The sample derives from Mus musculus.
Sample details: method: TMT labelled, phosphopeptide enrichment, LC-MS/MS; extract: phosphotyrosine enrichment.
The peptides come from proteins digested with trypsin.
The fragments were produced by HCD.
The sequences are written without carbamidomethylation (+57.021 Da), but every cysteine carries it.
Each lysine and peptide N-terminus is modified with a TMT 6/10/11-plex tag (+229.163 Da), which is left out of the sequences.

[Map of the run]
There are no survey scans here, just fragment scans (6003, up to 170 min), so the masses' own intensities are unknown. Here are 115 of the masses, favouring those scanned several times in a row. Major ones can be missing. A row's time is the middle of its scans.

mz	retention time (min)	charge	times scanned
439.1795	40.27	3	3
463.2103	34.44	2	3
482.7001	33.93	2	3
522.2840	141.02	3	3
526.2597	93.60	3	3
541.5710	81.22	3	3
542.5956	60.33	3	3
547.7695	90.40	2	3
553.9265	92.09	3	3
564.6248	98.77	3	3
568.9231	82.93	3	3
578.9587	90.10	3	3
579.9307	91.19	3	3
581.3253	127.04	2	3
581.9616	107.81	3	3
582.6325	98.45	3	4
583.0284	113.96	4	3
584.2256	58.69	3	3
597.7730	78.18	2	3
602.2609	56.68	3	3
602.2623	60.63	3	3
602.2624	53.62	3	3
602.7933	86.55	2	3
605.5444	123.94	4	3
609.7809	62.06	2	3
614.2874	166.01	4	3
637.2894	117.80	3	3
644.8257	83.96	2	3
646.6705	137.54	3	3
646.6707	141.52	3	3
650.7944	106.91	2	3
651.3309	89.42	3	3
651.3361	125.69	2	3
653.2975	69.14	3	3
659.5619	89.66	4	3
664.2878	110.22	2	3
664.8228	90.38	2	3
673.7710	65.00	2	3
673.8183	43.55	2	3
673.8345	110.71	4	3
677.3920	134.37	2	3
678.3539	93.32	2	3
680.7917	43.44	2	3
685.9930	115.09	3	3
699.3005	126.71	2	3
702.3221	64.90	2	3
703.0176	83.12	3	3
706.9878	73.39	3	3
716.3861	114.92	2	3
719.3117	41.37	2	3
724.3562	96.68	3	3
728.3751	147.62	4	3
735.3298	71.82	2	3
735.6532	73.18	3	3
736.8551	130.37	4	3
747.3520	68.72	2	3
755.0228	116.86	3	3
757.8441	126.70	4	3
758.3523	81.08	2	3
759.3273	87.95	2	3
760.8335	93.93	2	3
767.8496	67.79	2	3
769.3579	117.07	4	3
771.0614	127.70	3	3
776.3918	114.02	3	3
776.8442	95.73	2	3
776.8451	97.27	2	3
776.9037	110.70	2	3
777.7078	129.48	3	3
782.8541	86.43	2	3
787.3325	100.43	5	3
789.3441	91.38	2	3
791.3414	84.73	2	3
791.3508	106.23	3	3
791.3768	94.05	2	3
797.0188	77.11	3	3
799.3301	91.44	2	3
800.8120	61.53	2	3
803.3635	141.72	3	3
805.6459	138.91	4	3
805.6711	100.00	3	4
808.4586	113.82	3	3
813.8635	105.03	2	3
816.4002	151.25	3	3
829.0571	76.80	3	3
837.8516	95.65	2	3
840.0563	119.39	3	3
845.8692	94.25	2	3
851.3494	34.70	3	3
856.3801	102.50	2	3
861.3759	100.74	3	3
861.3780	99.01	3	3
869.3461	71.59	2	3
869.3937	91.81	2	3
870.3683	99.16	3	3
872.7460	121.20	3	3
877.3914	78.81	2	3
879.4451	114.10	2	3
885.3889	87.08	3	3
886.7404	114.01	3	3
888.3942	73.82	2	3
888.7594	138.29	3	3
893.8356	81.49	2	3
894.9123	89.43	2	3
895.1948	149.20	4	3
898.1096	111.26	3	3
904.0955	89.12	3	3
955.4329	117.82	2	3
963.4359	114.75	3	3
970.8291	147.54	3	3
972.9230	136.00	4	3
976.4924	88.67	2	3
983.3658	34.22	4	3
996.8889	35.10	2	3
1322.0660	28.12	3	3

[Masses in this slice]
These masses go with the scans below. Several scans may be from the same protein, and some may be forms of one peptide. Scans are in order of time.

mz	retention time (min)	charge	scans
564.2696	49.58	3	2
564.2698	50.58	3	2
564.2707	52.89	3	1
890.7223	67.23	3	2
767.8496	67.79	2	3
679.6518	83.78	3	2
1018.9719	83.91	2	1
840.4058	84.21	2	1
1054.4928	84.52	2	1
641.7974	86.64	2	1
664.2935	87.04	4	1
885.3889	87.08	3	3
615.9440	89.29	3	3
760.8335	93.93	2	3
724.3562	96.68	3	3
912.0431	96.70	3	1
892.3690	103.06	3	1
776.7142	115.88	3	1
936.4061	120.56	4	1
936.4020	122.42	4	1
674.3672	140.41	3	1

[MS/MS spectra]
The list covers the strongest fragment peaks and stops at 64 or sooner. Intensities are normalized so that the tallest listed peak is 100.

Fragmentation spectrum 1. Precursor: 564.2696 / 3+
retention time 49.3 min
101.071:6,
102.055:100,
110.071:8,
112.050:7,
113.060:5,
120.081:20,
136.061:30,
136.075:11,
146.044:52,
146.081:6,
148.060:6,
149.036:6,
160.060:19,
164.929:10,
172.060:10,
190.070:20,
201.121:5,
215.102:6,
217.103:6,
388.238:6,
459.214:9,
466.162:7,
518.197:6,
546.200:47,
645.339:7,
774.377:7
Identified fragments:
m/z 101.07: imm. Q
m/z 102.06: imm. E
m/z 136.08: imm. Y
m/z 388.24: b2
m/z 459.21: y6^2
m/z 645.34: b4
m/z 774.38: b5
Assignment: SAQEEITEY[+79.9663]RR (confidence 0.85)
Protein: Neurofilament heavy polypeptide (Nefh, P19246)

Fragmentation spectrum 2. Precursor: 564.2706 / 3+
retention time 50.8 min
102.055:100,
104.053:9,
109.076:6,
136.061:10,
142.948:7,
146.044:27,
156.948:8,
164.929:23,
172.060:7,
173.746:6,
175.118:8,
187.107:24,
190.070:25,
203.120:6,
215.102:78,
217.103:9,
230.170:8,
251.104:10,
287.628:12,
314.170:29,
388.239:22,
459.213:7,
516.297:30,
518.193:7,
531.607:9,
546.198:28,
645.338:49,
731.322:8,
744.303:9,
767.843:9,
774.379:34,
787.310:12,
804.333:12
Same precursor as scan 1. The peaks in common include that scan's b2, b4, b5 and y6^2.
Identified fragments:
m/z 102.06: imm. E
m/z 175.12: y1
m/z 230.17: tag ion
m/z 287.63: y3^2
m/z 388.24: b2
m/z 459.21: y6^2
m/z 516.30: b3
m/z 531.61: precursor-H3PO4^3
m/z 645.34: b4
m/z 774.38: b5
m/z 787.31: y5-NH3
m/z 804.33: y5
Assignment: SAQEEITEY[+79.9663]RR (confidence 0.99)
Protein: Neurofilament heavy polypeptide (Nefh, P19246)

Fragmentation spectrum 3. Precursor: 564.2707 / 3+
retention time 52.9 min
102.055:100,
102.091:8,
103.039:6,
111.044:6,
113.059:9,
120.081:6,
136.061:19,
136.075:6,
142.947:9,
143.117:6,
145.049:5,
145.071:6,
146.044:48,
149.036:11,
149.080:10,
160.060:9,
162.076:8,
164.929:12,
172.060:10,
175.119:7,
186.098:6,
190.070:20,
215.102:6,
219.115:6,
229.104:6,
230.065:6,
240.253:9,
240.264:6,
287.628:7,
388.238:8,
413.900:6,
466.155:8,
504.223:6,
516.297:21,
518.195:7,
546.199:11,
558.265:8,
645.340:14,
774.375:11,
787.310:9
The same precursor as scan 2, but 2 min later. The peaks in common include scan 2's b2, b3, b4, b5, y1 and y3^2.
Identified fragments:
m/z 102.06: imm. E
m/z 136.08: imm. Y
m/z 175.12: y1
m/z 287.63: y3^2
m/z 388.24: b2
m/z 516.30: b3
m/z 558.27: precursor-H2O^3
m/z 645.34: b4
m/z 774.38: b5
m/z 787.31: y5-NH3
Assignment: SAQEEITEY[+79.9663]RR (confidence 0.98)
Protein: Neurofilament heavy polypeptide (Nefh, P19246)

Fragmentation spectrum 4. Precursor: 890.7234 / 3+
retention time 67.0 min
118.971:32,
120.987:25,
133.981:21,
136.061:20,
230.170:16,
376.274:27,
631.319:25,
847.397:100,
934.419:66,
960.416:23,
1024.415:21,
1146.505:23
Identified fragments:
m/z 230.17: tag ion
m/z 376.27: y1
m/z 631.32: b5
m/z 847.40: b7
m/z 934.42: b8
m/z 960.42: y5-CH4SO
m/z 1024.42: y5
m/z 1146.51: b10
Assignment: AGGSETDSPDQGESVY[+79.9663]EEM[+15.9949]K (confidence 0.90)
Protein: Unconventional myosin-XVI (Myo16, Q5DU14)

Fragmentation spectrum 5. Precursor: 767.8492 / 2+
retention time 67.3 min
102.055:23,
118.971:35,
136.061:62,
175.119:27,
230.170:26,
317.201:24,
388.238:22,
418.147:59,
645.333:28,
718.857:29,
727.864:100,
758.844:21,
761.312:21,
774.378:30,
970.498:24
Relative to scan 1, the neutral mass is about 156.10 Da lighter. Shared peaks include scan 1's b2, b4 and b5.
Identified fragments:
m/z 102.06: imm. E
m/z 175.12: y1
m/z 230.17: tag ion
m/z 317.20: b1
m/z 388.24: b2
m/z 418.15: y2
m/z 645.33: b4
m/z 718.86: precursor-H3PO4^2
m/z 758.84: precursor-H2O^2
m/z 761.31: y5
m/z 774.38: b5
m/z 970.50: b7-H2O
Assignment: SAQEEITEY[+79.9663]R (confidence 0.95)
Protein: Neurofilament heavy polypeptide (Nefh, P19246)

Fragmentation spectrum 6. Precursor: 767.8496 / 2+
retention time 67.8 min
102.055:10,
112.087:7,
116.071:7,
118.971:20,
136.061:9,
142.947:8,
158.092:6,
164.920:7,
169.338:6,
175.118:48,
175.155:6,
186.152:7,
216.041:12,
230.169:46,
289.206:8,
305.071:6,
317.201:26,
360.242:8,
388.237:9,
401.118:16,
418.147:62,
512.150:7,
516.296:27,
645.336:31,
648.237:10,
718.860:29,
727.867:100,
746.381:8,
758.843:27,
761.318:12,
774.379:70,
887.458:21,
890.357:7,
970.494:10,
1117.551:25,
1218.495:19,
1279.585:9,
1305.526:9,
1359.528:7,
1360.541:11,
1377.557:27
Same precursor as scan 5. Recurring here: that scan's b1, b2, b4, b5, y1, y2 and y5.
Identified fragments:
m/z 102.06: imm. E
m/z 112.09: imm. R-NH3
m/z 158.09: y1-NH3
m/z 175.12: y1
m/z 216.04: imm. Y(ph)
m/z 230.17: tag ion
m/z 289.21: a1
m/z 317.20: b1
m/z 360.24: a2
m/z 388.24: b2
m/z 401.12: y2-NH3
m/z 418.15: y2
m/z 516.30: b3
m/z 645.34: b4
m/z 648.24: y4
m/z 718.86: precursor-H3PO4^2
m/z 746.38: a5
m/z 758.84: precursor-H2O^2
m/z 761.32: y5
m/z 774.38: b5
m/z 887.46: b6
m/z 890.36: y6
m/z 970.49: b7-H2O
m/z 1117.55: b8
m/z 1218.50: y9
Assignment: SAQEEITEY[+79.9663]R (confidence 0.99)
Protein: Neurofilament heavy polypeptide (Nefh, P19246)

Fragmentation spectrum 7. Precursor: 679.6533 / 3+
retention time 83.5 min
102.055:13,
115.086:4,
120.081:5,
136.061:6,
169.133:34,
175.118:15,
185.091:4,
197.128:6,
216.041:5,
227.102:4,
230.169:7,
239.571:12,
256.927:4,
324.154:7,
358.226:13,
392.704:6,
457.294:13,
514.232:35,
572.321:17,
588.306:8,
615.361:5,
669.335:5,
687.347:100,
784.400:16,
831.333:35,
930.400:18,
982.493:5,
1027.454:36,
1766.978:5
Identified fragments:
m/z 102.06: imm. E
m/z 169.13: internal PV-CO
m/z 175.12: y1
m/z 197.13: internal PV
m/z 216.04: imm. Y(ph)
m/z 227.10: internal PE
m/z 230.17: tag ion
m/z 324.15: internal PPE
m/z 358.23: b1
m/z 457.29: b2
m/z 514.23: y8^2
m/z 572.32: b3
m/z 588.31: y5
m/z 669.34: b4-H2O
m/z 687.35: b4
m/z 784.40: b5
m/z 831.33: y6
m/z 930.40: y7
m/z 1027.45: y8
Assignment: QVDDPPEPVY[+79.9663]ANVER (confidence 0.99)
Protein: Isoform 2 of Rho GTPase-activating protein 27 (Arhgap27, A2AB59-2) (or a close relative)

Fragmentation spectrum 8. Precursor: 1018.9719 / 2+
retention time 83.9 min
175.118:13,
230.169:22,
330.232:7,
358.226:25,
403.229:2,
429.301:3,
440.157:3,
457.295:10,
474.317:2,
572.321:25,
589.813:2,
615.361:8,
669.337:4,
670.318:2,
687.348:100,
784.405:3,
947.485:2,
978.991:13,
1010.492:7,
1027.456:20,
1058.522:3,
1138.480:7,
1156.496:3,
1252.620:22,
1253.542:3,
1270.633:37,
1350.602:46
Same neutral mass as scan 7, at another charge and at about the same time. Recurring here: scan 7's b1, b2, b3, b4, b5, y1 and y8.
Identified fragments:
m/z 175.12: y1
m/z 230.17: tag ion
m/z 330.23: a1
m/z 358.23: b1
m/z 403.23: y3
m/z 429.30: a2
m/z 440.16: internal PVY[+79.9663]
m/z 457.30: b2
m/z 572.32: b3
m/z 669.34: b4-H2O
m/z 670.32: b4-NH3
m/z 687.35: b4
m/z 784.41: b5
m/z 1010.49: b7
m/z 1027.46: y8
m/z 1138.48: y9-H2O
m/z 1156.50: y9
m/z 1253.54: y10
m/z 1350.60: y11
Assignment: QVDDPPEPVY[+79.9663]ANVER (confidence 0.99)
Protein: Isoform 2 of Rho GTPase-activating protein 27 (Arhgap27, A2AB59-2) (or a close relative)

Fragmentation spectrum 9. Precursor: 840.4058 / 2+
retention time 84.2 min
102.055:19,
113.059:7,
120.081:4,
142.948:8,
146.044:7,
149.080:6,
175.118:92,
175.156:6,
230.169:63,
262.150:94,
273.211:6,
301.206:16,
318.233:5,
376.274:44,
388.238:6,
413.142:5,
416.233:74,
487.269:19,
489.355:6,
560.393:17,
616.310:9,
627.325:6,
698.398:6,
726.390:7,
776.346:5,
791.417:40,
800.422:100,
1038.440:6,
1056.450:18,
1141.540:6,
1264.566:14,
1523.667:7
Identified fragments:
m/z 102.06: imm. E
m/z 230.17: tag ion
m/z 273.21: a1
m/z 301.21: b1
m/z 376.27: y1
m/z 388.24: a2
m/z 416.23: b2
m/z 487.27: b3
m/z 489.36: y2
m/z 560.39: y3
m/z 616.31: b4
m/z 776.35: b5
m/z 791.42: precursor-H3PO4^2
m/z 1264.57: y8
Assignment: ADAECY[+79.9663]TALK (confidence 0.90) / ADAECYT[+79.9663]ALK (confidence 0.10)
The site of the modification is ambiguous.
Protein: Erlin-2 (Erlin2, Q8BFZ9)

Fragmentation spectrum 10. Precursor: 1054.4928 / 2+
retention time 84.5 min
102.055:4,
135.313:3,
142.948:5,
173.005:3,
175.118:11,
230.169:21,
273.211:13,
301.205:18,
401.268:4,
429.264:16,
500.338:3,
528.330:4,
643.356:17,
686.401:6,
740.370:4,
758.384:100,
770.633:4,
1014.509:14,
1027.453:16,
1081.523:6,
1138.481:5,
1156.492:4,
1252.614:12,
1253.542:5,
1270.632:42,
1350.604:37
Relative to scan 7, this peptide measures about 71.03 Da heavier. Recurring here: that scan's y1 and y8. Shifted by that mass: scan 7's b1 to 429.26 (b2 here), b2 to 528.33 (b3 here), b3 to 643.36 (b4 here), b4 to 758.38 (b5 here).
Identified fragments:
m/z 102.06: imm. E
m/z 175.12: y1
m/z 230.17: tag ion
m/z 273.21: a1
m/z 301.21: b1
m/z 401.27: a2
m/z 429.26: b2
m/z 500.34: a3
m/z 528.33: b3
m/z 643.36: b4
m/z 740.37: b5-H2O
m/z 758.38: b5
m/z 1027.45: y8
m/z 1081.52: b8
m/z 1138.48: y9-H2O
m/z 1156.49: y9
m/z 1253.54: y10
m/z 1350.60: y11
Assignment: AQVDDPPEPVY[+79.9663]ANVER (confidence 0.99)
Protein: Isoform 2 of Rho GTPase-activating protein 27 (Arhgap27, A2AB59-2)

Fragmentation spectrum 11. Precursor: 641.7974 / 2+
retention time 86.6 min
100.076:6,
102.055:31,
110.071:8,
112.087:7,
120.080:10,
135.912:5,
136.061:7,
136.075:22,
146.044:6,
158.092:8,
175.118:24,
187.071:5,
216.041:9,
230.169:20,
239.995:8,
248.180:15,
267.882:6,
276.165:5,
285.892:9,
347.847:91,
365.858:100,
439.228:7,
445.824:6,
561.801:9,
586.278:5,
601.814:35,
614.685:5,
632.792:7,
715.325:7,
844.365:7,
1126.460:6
Identified fragments:
m/z 102.06: imm. E
m/z 112.09: imm. R-NH3
m/z 136.08: imm. Y
m/z 158.09: y1-NH3
m/z 175.12: y1
m/z 216.04: imm. Y(ph)
m/z 230.17: tag ion
m/z 276.17: y2
m/z 439.23: y3
m/z 586.28: b2
m/z 632.79: precursor-H2O^2
m/z 715.33: b3
m/z 844.37: b4
Assignment: LY[+79.9663]EEYTR (confidence 0.99)
Protein: Phosphatidylinositol 3-kinase regulatory subunit alpha (Pik3r1, P26450) (or a close relative)

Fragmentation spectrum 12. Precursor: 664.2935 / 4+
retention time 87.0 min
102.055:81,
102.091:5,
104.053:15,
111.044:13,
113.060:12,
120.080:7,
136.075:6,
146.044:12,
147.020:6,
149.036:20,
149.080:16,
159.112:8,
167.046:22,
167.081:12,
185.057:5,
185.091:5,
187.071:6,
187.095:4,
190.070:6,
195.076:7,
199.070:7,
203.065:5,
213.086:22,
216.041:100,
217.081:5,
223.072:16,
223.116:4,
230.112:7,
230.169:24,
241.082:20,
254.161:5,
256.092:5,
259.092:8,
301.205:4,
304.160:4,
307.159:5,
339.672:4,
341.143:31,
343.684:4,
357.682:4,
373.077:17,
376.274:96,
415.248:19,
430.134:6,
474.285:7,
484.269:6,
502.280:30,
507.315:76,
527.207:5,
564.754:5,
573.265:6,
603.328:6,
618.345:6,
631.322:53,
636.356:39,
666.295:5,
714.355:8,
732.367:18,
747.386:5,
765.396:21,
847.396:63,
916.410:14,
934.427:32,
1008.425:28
Relative to scan 4, this peptide measures about 16.00 Da lighter. The peaks in common include scan 4's b5, b7, b8 and y1. Shifted by that mass: scan 4's y5 to 1008.43.
Identified fragments:
m/z 102.06: imm. E
m/z 104.05: imm. M
m/z 136.08: imm. Y
m/z 167.08: internal SP-H2O
m/z 185.09: internal SP
m/z 187.07: internal GE
m/z 199.07: internal SE-H2O
m/z 203.07: internal DS
m/z 213.09: internal PD
m/z 216.04: imm. Y(ph)
m/z 217.08: internal SE
m/z 230.17: tag ion
m/z 241.08: internal EE-H2O
m/z 254.16: y2^2
m/z 259.09: internal EE
m/z 301.21: b1
m/z 341.14: internal PDQ
m/z 373.08: internal Y[+79.9663]E
m/z 376.27: y1
m/z 415.25: b3
m/z 430.13: internal SVY[+79.9663]
m/z 474.29: a4
m/z 484.27: b4-H2O
m/z 502.28: b4
m/z 507.32: y2
m/z 527.21: internal PDQGE
m/z 603.33: a5
m/z 618.35: y3-H2O
m/z 631.32: b5
m/z 636.36: y3
m/z 714.36: b6-H2O
m/z 732.37: b6
m/z 747.39: y4-H2O
m/z 765.40: y4
m/z 847.40: b7
m/z 916.41: b8-H2O
m/z 934.43: b8
m/z 1008.43: y5
Assignment: AGGSETDSPDQGESVY[+79.9663]EEMK (confidence 0.95)
Protein: Unconventional myosin-XVI (Myo16, Q5DU14)

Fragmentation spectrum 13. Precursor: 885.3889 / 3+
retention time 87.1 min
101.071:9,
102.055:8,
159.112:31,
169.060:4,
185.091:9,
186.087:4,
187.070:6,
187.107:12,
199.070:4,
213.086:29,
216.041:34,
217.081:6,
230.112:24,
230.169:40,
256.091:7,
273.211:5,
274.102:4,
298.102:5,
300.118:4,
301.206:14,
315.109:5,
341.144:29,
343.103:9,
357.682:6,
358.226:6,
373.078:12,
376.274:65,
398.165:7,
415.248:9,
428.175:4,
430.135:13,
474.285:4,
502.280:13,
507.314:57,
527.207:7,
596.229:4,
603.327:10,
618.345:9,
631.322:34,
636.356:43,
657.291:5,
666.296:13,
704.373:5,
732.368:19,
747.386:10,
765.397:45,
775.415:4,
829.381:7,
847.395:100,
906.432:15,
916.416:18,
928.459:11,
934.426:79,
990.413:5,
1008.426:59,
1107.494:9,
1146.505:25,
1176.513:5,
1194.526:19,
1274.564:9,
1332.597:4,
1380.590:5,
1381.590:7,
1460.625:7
The same neutral mass as scan 12, at another charge and at about the same time. The peaks in common include scan 12's b6, b7, b8, y1, y2, y3, y4 and y5.
Identified fragments:
m/z 101.07: imm. Q
m/z 102.06: imm. E
m/z 159.11: internal SV-CO
m/z 169.06: internal GE-H2O
m/z 185.09: internal SP
m/z 186.09: internal QG
m/z 187.07: internal GE
m/z 187.11: internal SV
m/z 199.07: internal SE-H2O
m/z 213.09: internal PD
m/z 216.04: imm. Y(ph)
m/z 217.08: internal SE
m/z 230.17: tag ion
m/z 256.09: internal GSE-H2O
m/z 273.21: a1
m/z 274.10: internal GSE
m/z 300.12: internal DSP
m/z 301.21: b1
m/z 315.11: internal VY[+79.9663]-CO
m/z 341.14: internal PDQ
m/z 343.10: internal VY[+79.9663]
m/z 358.23: b2
m/z 373.08: internal Y[+79.9663]E
m/z 376.27: y1
m/z 398.17: internal PDQG
m/z 415.25: b3
m/z 428.18: internal SPDQ
m/z 430.14: internal SVY[+79.9663]
m/z 474.29: a4
m/z 502.28: b4
m/z 507.31: y2
m/z 527.21: internal PDQGE
m/z 603.33: a5
m/z 618.35: y3-H2O
m/z 631.32: b5
m/z 636.36: y3
m/z 704.37: a6
m/z 732.37: b6
m/z 747.39: y4-H2O
m/z 765.40: y4
m/z 829.38: b7-H2O
m/z 847.40: b7
m/z 906.43: a8
m/z 916.42: b8-H2O
m/z 934.43: b8
m/z 990.41: y5-H2O
m/z 1008.43: y5
m/z 1107.49: y6
m/z 1146.51: b10
m/z 1176.51: y7-H2O
m/z 1194.53: y7
m/z 1274.56: b11
m/z 1380.59: y9
m/z 1381.59: y9 M+1
m/z 1460.63: b13
Assignment: AGGSETDSPDQGESVY[+79.9663]EEMK (confidence 0.99)
Protein: Unconventional myosin-XVI (Myo16, Q5DU14)

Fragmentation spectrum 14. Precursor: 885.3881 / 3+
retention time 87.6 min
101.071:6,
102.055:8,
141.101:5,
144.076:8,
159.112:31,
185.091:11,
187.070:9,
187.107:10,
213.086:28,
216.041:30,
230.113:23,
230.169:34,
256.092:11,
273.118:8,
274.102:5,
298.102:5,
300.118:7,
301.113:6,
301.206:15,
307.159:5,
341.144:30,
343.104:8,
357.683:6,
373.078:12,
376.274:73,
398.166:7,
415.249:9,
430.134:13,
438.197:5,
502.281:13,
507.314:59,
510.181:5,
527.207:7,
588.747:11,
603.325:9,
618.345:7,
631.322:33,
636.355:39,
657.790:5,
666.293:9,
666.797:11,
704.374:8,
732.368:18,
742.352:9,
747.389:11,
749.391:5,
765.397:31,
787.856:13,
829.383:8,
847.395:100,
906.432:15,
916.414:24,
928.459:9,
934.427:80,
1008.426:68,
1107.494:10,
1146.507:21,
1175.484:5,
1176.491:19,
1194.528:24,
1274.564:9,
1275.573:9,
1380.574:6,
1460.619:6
The same precursor as scan 13. The peaks in common include that scan's b13, y1, y2, y3, y4, y5, y6 and y7.
Identified fragments:
m/z 101.07: imm. Q
m/z 102.06: imm. E
m/z 159.11: internal SV-CO
m/z 185.09: internal SP
m/z 187.07: internal GE
m/z 187.11: internal SV
m/z 213.09: internal PD
m/z 216.04: imm. Y(ph)
m/z 230.17: tag ion
m/z 256.09: internal GSE-H2O
m/z 274.10: internal GSE
m/z 300.12: internal DSP
m/z 301.11: internal DQG
m/z 301.21: b1
m/z 341.14: internal PDQ
m/z 343.10: internal VY[+79.9663]
m/z 373.08: internal Y[+79.9663]E
m/z 376.27: y1
m/z 398.17: internal PDQG
m/z 415.25: b3
m/z 430.13: internal SVY[+79.9663]
m/z 502.28: b4
m/z 507.31: y2
m/z 527.21: internal PDQGE
m/z 603.33: a5
m/z 618.35: y3-H2O
m/z 631.32: b5
m/z 636.36: y3
m/z 704.37: a6
m/z 732.37: b6
m/z 747.39: y4-H2O
m/z 765.40: y4
m/z 829.38: b7-H2O
m/z 847.40: b7
m/z 906.43: a8
m/z 916.41: b8-H2O
m/z 934.43: b8
m/z 1008.43: y5
m/z 1107.49: y6
m/z 1146.51: b10
m/z 1194.53: y7
m/z 1274.56: b11
m/z 1275.57: b11 M+1
m/z 1460.62: b13
Assignment: AGGSETDSPDQGESVY[+79.9663]EEMK (confidence 0.99)
Protein: Unconventional myosin-XVI (Myo16, Q5DU14)

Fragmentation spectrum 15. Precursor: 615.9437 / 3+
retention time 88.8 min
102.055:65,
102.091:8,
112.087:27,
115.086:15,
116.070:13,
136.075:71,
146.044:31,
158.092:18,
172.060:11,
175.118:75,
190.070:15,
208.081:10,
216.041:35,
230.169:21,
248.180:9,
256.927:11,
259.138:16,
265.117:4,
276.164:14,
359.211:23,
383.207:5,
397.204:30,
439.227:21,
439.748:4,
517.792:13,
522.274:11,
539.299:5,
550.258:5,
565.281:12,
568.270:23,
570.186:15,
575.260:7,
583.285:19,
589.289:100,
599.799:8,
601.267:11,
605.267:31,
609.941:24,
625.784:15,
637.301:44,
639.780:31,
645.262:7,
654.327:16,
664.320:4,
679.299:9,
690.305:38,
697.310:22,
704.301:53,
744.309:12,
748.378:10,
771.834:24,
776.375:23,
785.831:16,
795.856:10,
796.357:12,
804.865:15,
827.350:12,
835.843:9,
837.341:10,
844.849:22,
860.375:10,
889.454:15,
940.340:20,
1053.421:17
Relative to scan 11, this peptide measures about 563.23 Da heavier. Shared peaks include scan 11's y1, y2 and y3.
Identified fragments:
m/z 102.06: imm. E
m/z 112.09: imm. R-NH3
m/z 136.08: imm. Y
m/z 158.09: y1-NH3
m/z 175.12: y1
m/z 216.04: imm. Y(ph)
m/z 230.17: tag ion
m/z 259.14: y2-NH3
m/z 265.12: internal YT
m/z 276.16: y2
m/z 359.21: b1
m/z 397.20: b4^2
m/z 439.23: y3
m/z 522.27: b2
m/z 550.26: y4-H2O
m/z 568.27: y4
m/z 575.26: b6^2
m/z 583.29: precursor-H3PO4^3
m/z 605.27: y8^2
m/z 609.94: precursor-H2O^3
m/z 637.30: b3
m/z 639.78: b7^2
m/z 679.30: y5-H2O
m/z 697.31: y5
m/z 704.30: b8^2
m/z 744.31: y10^2
m/z 776.38: b4-NH3
m/z 785.83: b9^2
m/z 827.35: b10-H2O^2
m/z 889.45: b5-NH3
m/z 940.34: y6
m/z 1053.42: y7
Assignment: EYDRLY[+79.9663]EEYTR (confidence 0.99)
Protein: Phosphatidylinositol 3-kinase regulatory subunit alpha (Pik3r1, P26450) (or a close relative)

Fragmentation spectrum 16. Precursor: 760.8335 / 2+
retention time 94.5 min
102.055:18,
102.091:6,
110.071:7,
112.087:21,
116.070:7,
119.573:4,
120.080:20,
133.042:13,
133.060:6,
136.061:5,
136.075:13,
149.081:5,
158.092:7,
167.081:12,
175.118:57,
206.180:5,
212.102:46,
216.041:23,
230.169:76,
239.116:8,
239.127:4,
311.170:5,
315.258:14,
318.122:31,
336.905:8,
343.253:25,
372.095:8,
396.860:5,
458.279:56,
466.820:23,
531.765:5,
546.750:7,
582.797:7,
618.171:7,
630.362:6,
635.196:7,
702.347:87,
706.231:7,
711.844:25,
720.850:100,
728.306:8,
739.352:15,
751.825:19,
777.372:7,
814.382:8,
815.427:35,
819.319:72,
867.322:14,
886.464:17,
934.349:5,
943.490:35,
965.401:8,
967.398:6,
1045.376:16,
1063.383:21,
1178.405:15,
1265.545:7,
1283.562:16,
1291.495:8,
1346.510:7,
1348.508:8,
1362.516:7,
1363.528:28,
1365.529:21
Identified fragments:
m/z 102.06: imm. E
m/z 112.09: imm. R-NH3
m/z 133.04: imm. C(cam)
m/z 136.08: imm. Y
m/z 158.09: y1-NH3
m/z 175.12: y1
m/z 216.04: imm. Y(ph)
m/z 230.17: tag ion
m/z 315.26: a1
m/z 318.12: y2-NH3
m/z 343.25: b1
m/z 372.10: internal AGY[+79.9663]
m/z 458.28: b2
m/z 618.17: y4-NH3
m/z 635.20: y4
m/z 702.35: b4
m/z 706.23: y5
m/z 711.84: precursor-H3PO4^2
m/z 751.83: precursor-H2O^2
m/z 815.43: b5
m/z 819.32: y6
m/z 886.46: b6
m/z 934.35: y7
m/z 943.49: b7
m/z 1045.38: y8-H2O
m/z 1063.38: y8
m/z 1178.41: y9
Assignment: LDEDLAGY[+79.9663]CR (confidence 0.99)
Protein: 2',3'-cyclic-nucleotide 3'-phosphodiesterase (Cnp, P16330)

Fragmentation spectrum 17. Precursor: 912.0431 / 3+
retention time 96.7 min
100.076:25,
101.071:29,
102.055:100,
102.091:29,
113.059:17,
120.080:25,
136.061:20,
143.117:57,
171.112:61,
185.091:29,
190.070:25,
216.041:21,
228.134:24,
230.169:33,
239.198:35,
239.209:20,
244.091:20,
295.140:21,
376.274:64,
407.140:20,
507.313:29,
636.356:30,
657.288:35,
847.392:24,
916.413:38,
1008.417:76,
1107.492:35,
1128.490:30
Against scan 12, this peptide measures about 79.96 Da heavier. Shared peaks include scan 12's b7, y1, y2, y3 and y5.
Identified fragments:
m/z 101.07: imm. Q
m/z 102.06: imm. E
m/z 216.04: imm. Y(ph)
m/z 230.17: tag ion
m/z 376.27: y1
m/z 507.31: y2
m/z 636.36: y3
m/z 847.39: b7
m/z 916.41: b8-H3PO4
m/z 1008.42: y5
m/z 1107.49: y6
m/z 1128.49: b10-H3PO4
Assignment: AGGSETDS[+79.9663]PDQGESVY[+79.9663]EEMK (confidence 0.85)
Protein: Unconventional myosin-XVI (Myo16, Q5DU14)

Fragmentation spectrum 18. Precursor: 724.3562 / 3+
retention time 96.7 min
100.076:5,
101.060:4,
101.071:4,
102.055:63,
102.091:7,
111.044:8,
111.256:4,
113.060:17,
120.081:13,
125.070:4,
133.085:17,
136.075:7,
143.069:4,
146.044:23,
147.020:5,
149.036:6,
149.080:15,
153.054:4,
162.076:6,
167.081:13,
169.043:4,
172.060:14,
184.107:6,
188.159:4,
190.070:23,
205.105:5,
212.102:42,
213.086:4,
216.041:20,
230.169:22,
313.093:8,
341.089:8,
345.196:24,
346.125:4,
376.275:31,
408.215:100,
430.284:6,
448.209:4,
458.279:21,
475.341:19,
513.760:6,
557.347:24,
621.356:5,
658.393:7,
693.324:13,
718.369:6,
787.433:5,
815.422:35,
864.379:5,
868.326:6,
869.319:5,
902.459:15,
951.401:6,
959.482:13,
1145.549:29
Identified fragments:
m/z 102.06: imm. E
m/z 136.08: imm. Y
m/z 184.11: internal PN-CO
m/z 212.10: internal PN
m/z 213.09: internal DP
m/z 216.04: imm. Y(ph)
m/z 230.17: tag ion
m/z 313.09: internal PY[+79.9663]-CO
m/z 341.09: internal PY[+79.9663]
m/z 345.20: b1
m/z 346.13: internal TED
m/z 376.28: y1
m/z 408.22: y4^2
m/z 430.28: a2
m/z 458.28: b2
m/z 475.34: y2
m/z 513.76: y6^2
m/z 557.35: b3
m/z 658.39: b4
m/z 718.37: y3
m/z 787.43: b5
m/z 815.42: y4
m/z 902.46: b6
m/z 959.48: b7
m/z 1145.55: b9
Assignment: DLVTEDGADPNPY[+79.9663]VK (confidence 0.99)
Protein: Phosphatidylinositol 4-phosphate 3-kinase C2 domain-containing subunit alpha (Pik3c2a, Q61194)

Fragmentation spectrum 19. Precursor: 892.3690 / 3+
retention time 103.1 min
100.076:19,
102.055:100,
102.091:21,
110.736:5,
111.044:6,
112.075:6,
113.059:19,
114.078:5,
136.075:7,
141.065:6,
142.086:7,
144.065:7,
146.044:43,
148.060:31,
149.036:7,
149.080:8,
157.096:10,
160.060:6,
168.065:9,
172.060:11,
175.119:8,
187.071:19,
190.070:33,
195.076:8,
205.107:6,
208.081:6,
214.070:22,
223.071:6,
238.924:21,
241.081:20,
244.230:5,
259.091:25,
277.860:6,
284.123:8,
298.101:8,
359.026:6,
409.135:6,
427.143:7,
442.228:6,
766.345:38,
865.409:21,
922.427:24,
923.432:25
Identified fragments: no assignments
Assignment: no reliable match

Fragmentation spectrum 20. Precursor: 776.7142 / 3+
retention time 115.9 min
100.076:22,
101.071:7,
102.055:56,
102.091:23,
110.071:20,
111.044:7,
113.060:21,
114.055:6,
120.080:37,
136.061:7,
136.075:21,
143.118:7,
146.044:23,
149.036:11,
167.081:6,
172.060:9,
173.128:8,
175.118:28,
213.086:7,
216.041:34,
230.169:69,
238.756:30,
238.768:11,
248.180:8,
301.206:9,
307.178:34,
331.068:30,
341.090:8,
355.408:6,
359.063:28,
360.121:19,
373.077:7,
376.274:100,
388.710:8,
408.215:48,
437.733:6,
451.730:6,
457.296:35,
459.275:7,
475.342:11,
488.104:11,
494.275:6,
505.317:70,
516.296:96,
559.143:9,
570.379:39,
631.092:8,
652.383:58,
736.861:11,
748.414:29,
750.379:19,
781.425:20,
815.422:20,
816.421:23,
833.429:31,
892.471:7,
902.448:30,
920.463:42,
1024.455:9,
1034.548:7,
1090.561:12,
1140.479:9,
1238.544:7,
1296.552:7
Identified fragments:
m/z 102.06: imm. E
m/z 120.08: imm. F
m/z 136.08: imm. Y
m/z 216.04: imm. Y(ph)
m/z 230.17: tag ion
m/z 301.21: b1
m/z 376.27: y1
m/z 459.28: b3
m/z 488.10: internal DY[+79.9663]E
m/z 505.32: y2
m/z 516.30: b4
m/z 652.38: y3
m/z 781.43: y4
m/z 815.42: b7-H2O
m/z 833.43: b7
m/z 892.47: a8
m/z 902.45: b8-H2O
m/z 920.46: b8
m/z 1024.46: y5
m/z 1090.56: b10
m/z 1238.54: y7
Assignment: ATGGPYGSLGVDY[+79.9663]EFEK (confidence 0.90)
Protein: Heat shock 70 kDa protein 12A (Hspa12a, Q8K0U4)

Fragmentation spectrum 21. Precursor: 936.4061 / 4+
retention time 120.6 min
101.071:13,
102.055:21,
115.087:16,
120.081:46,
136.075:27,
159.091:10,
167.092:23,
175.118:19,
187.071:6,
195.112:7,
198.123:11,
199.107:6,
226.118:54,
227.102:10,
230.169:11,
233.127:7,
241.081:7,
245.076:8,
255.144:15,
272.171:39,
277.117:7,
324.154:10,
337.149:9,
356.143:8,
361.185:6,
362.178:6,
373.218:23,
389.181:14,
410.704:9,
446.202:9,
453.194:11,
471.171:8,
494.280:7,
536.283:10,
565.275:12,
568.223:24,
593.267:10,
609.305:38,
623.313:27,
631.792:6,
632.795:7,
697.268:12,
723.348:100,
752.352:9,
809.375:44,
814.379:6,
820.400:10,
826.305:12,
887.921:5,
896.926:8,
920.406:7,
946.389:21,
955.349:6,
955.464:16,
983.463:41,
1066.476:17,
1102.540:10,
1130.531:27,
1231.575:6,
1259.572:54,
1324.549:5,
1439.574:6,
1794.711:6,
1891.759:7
Identified fragments:
m/z 101.07: imm. Q
m/z 102.06: imm. E
m/z 120.08: imm. F
m/z 136.08: imm. Y
m/z 175.12: y1
m/z 187.07: internal GE
m/z 195.11: internal PP
m/z 198.12: internal PQ-CO
m/z 199.11: internal TP
m/z 226.12: internal PQ
m/z 227.10: internal EP
m/z 230.17: tag ion
m/z 245.08: internal ED
m/z 255.14: y2-NH3
m/z 272.17: y2
m/z 277.12: internal FE
m/z 324.15: internal PPE
m/z 356.14: internal PEE
m/z 373.22: y3
m/z 389.18: internal PQY
m/z 446.20: internal PQYG
m/z 453.19: internal PPEE
m/z 471.17: internal PEED
m/z 494.28: b2
m/z 536.28: y4
m/z 568.22: internal PPEED
m/z 593.27: internal PQYGF
m/z 609.31: b3
m/z 623.31: y5
m/z 697.27: internal PPEEDE
m/z 723.35: b4
m/z 752.35: y6
m/z 809.38: y7
m/z 820.40: b5
m/z 920.41: y8-NH3
m/z 946.39: y16^2
m/z 955.46: a6
m/z 983.46: b6
m/z 1066.48: y9
m/z 1102.54: a7
m/z 1130.53: b7
m/z 1231.58: a8
m/z 1259.57: b8
m/z 1324.55: y11
m/z 1439.57: y12
m/z 1794.71: y15
m/z 1891.76: y16
Assignment: TYDNPYFEPQYGFPPEEDEEEQGESYTPR (confidence 0.99)
Protein: MAP kinase-activating death domain protein (Madd, Q80U28)

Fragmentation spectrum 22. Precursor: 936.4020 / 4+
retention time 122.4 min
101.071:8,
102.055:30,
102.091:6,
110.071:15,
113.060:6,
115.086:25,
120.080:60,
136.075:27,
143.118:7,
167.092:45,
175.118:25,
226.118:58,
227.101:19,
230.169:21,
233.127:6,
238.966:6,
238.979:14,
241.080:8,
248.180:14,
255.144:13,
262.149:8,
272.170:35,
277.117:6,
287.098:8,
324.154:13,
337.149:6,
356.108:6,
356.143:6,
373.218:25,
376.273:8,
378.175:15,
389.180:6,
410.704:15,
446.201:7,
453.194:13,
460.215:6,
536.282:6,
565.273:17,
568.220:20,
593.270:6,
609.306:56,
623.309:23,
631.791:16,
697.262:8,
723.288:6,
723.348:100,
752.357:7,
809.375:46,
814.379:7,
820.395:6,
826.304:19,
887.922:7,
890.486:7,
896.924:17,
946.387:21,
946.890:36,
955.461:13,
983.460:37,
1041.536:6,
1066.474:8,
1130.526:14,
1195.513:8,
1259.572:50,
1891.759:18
Same precursor as scan 21, but 2 min later. Recurring here: that scan's y3, y4, y5, y6, y7, y9, y16 and y16^2.
Identified fragments:
m/z 101.07: imm. Q
m/z 102.06: imm. E
m/z 120.08: imm. F
m/z 136.08: imm. Y
m/z 175.12: y1
m/z 226.12: internal PQ
m/z 227.10: internal EP
m/z 230.17: tag ion
m/z 255.14: y2-NH3
m/z 272.17: y2
m/z 277.12: internal FE
m/z 324.15: internal PPE
m/z 356.14: internal PEE
m/z 373.22: y3
m/z 389.18: internal PQY
m/z 446.20: internal PQYG
m/z 453.19: internal PPEE
m/z 460.22: y8-H2O^2
m/z 536.28: y4
m/z 568.22: internal PPEED
m/z 593.27: internal PQYGF
m/z 609.31: b3
m/z 623.31: y5
m/z 697.26: internal PPEEDE
m/z 723.35: b4
m/z 752.36: y6
m/z 809.38: y7
m/z 820.40: b5
m/z 946.39: y16^2
m/z 946.89: y16^2 M+1
m/z 955.46: a6
m/z 983.46: b6
m/z 1066.47: y9
m/z 1130.53: b7
m/z 1195.51: y10
m/z 1259.57: b8
m/z 1891.76: y16
Assignment: TYDNPYFEPQYGFPPEEDEEEQGESYTPR (confidence 0.99)
Protein: MAP kinase-activating death domain protein (Madd, Q80U28)

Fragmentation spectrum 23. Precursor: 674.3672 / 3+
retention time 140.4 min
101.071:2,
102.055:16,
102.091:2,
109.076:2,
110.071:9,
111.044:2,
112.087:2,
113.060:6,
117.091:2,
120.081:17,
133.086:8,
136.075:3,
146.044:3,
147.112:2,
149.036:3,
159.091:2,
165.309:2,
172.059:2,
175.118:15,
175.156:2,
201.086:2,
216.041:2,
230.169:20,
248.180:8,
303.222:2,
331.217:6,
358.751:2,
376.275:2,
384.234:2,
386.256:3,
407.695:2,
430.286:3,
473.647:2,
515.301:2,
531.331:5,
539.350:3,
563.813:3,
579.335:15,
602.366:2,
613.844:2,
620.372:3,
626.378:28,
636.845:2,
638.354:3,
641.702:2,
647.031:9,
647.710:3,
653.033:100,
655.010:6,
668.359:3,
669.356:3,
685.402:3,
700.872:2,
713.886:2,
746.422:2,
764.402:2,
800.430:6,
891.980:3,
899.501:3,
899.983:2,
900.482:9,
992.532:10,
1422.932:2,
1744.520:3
Identified fragments:
m/z 112.09: imm. R-NH3
m/z 136.08: imm. Y
m/z 175.12: y1
m/z 216.04: imm. Y(ph)
m/z 230.17: tag ion
m/z 303.22: a1
m/z 331.22: b1
m/z 358.75: y4^2
m/z 430.29: b2
m/z 531.33: b3
m/z 579.34: y7^2
m/z 602.37: b4
m/z 636.85: y8^2
m/z 641.70: precursor-H3PO4^3
m/z 653.03: precursor-CH4SO^3
m/z 668.36: precursor-H2O^3
m/z 685.40: b5-CH4SO
m/z 800.43: b6-CH4SO
m/z 899.50: b7-CH4SO
Assignment: TVTAM[+15.9949]DVVY[+79.9663]ALKR (confidence 0.99)
Protein: Histone H4 (H4c1, P62806)

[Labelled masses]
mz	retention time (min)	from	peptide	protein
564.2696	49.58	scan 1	SAQEEITEY[+79.9663]RR	Nefh
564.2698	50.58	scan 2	SAQEEITEY[+79.9663]RR	Nefh
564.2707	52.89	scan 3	SAQEEITEY[+79.9663]RR	Nefh
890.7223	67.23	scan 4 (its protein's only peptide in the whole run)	AGGSETDSPDQGESVY[+79.9663]EEM[+15.9949]K	Myo16 (rests on one peptide)
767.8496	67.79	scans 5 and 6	SAQEEITEY[+79.9663]R	Nefh
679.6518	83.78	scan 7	QVDDPPEPVY[+79.9663]ANVER	Arhgap27 (or a close relative)
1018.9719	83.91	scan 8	QVDDPPEPVY[+79.9663]ANVER	Arhgap27 (or a close relative)
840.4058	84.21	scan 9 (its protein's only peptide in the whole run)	ADAECY[+79.9663]TALK (site uncertain)	Erlin2 (rests on one peptide)
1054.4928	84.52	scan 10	AQVDDPPEPVY[+79.9663]ANVER	Arhgap27
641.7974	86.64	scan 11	LY[+79.9663]EEYTR	Pik3r1 (or a close relative)
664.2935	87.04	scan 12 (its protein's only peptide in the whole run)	AGGSETDSPDQGESVY[+79.9663]EEMK	Myo16 (rests on one peptide)
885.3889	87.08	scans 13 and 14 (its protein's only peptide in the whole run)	AGGSETDSPDQGESVY[+79.9663]EEMK	Myo16 (rests on one peptide)
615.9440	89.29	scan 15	EYDRLY[+79.9663]EEYTR	Pik3r1 (or a close relative)
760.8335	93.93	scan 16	LDEDLAGY[+79.9663]CR	Cnp
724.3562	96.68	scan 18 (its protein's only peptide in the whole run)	DLVTEDGADPNPY[+79.9663]VK	Pik3c2a (rests on one peptide)
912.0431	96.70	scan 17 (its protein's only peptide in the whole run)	AGGSETDS[+79.9663]PDQGESVY[+79.9663]EEMK	Myo16 (rests on one peptide)
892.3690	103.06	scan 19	no label	-
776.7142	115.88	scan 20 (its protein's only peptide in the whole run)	ATGGPYGSLGVDY[+79.9663]EFEK	Hspa12a (rests on one peptide)
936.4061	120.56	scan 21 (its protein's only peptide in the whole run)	TYDNPYFEPQYGFPPEEDEEEQGESYTPR	Madd (rests on one peptide)
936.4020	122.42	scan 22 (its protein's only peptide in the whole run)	TYDNPYFEPQYGFPPEEDEEEQGESYTPR	Madd (rests on one peptide)
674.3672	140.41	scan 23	TVTAM[+15.9949]DVVY[+79.9663]ALKR	H4c1

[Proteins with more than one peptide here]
- Scans 1, 2, 3, 5 and 6: 2 peptides of Neurofilament heavy polypeptide (Nefh, P19246). These scans cover residues 311-321 of its 1090 residues.
- Scans 7, 8 and 10: 2 peptides of Isoform 2 of Rho GTPase-activating protein 27 (Arhgap27, A2AB59-2). These scans cover residues 18-33 of its 670 residues. 1 of the peptides could also come from a close relative.
- Scans 11 and 15: 2 peptides of Phosphatidylinositol 3-kinase regulatory subunit alpha (Pik3r1, P26450). These scans cover residues 462-472 of its 724 residues. Each could also come from a close relative.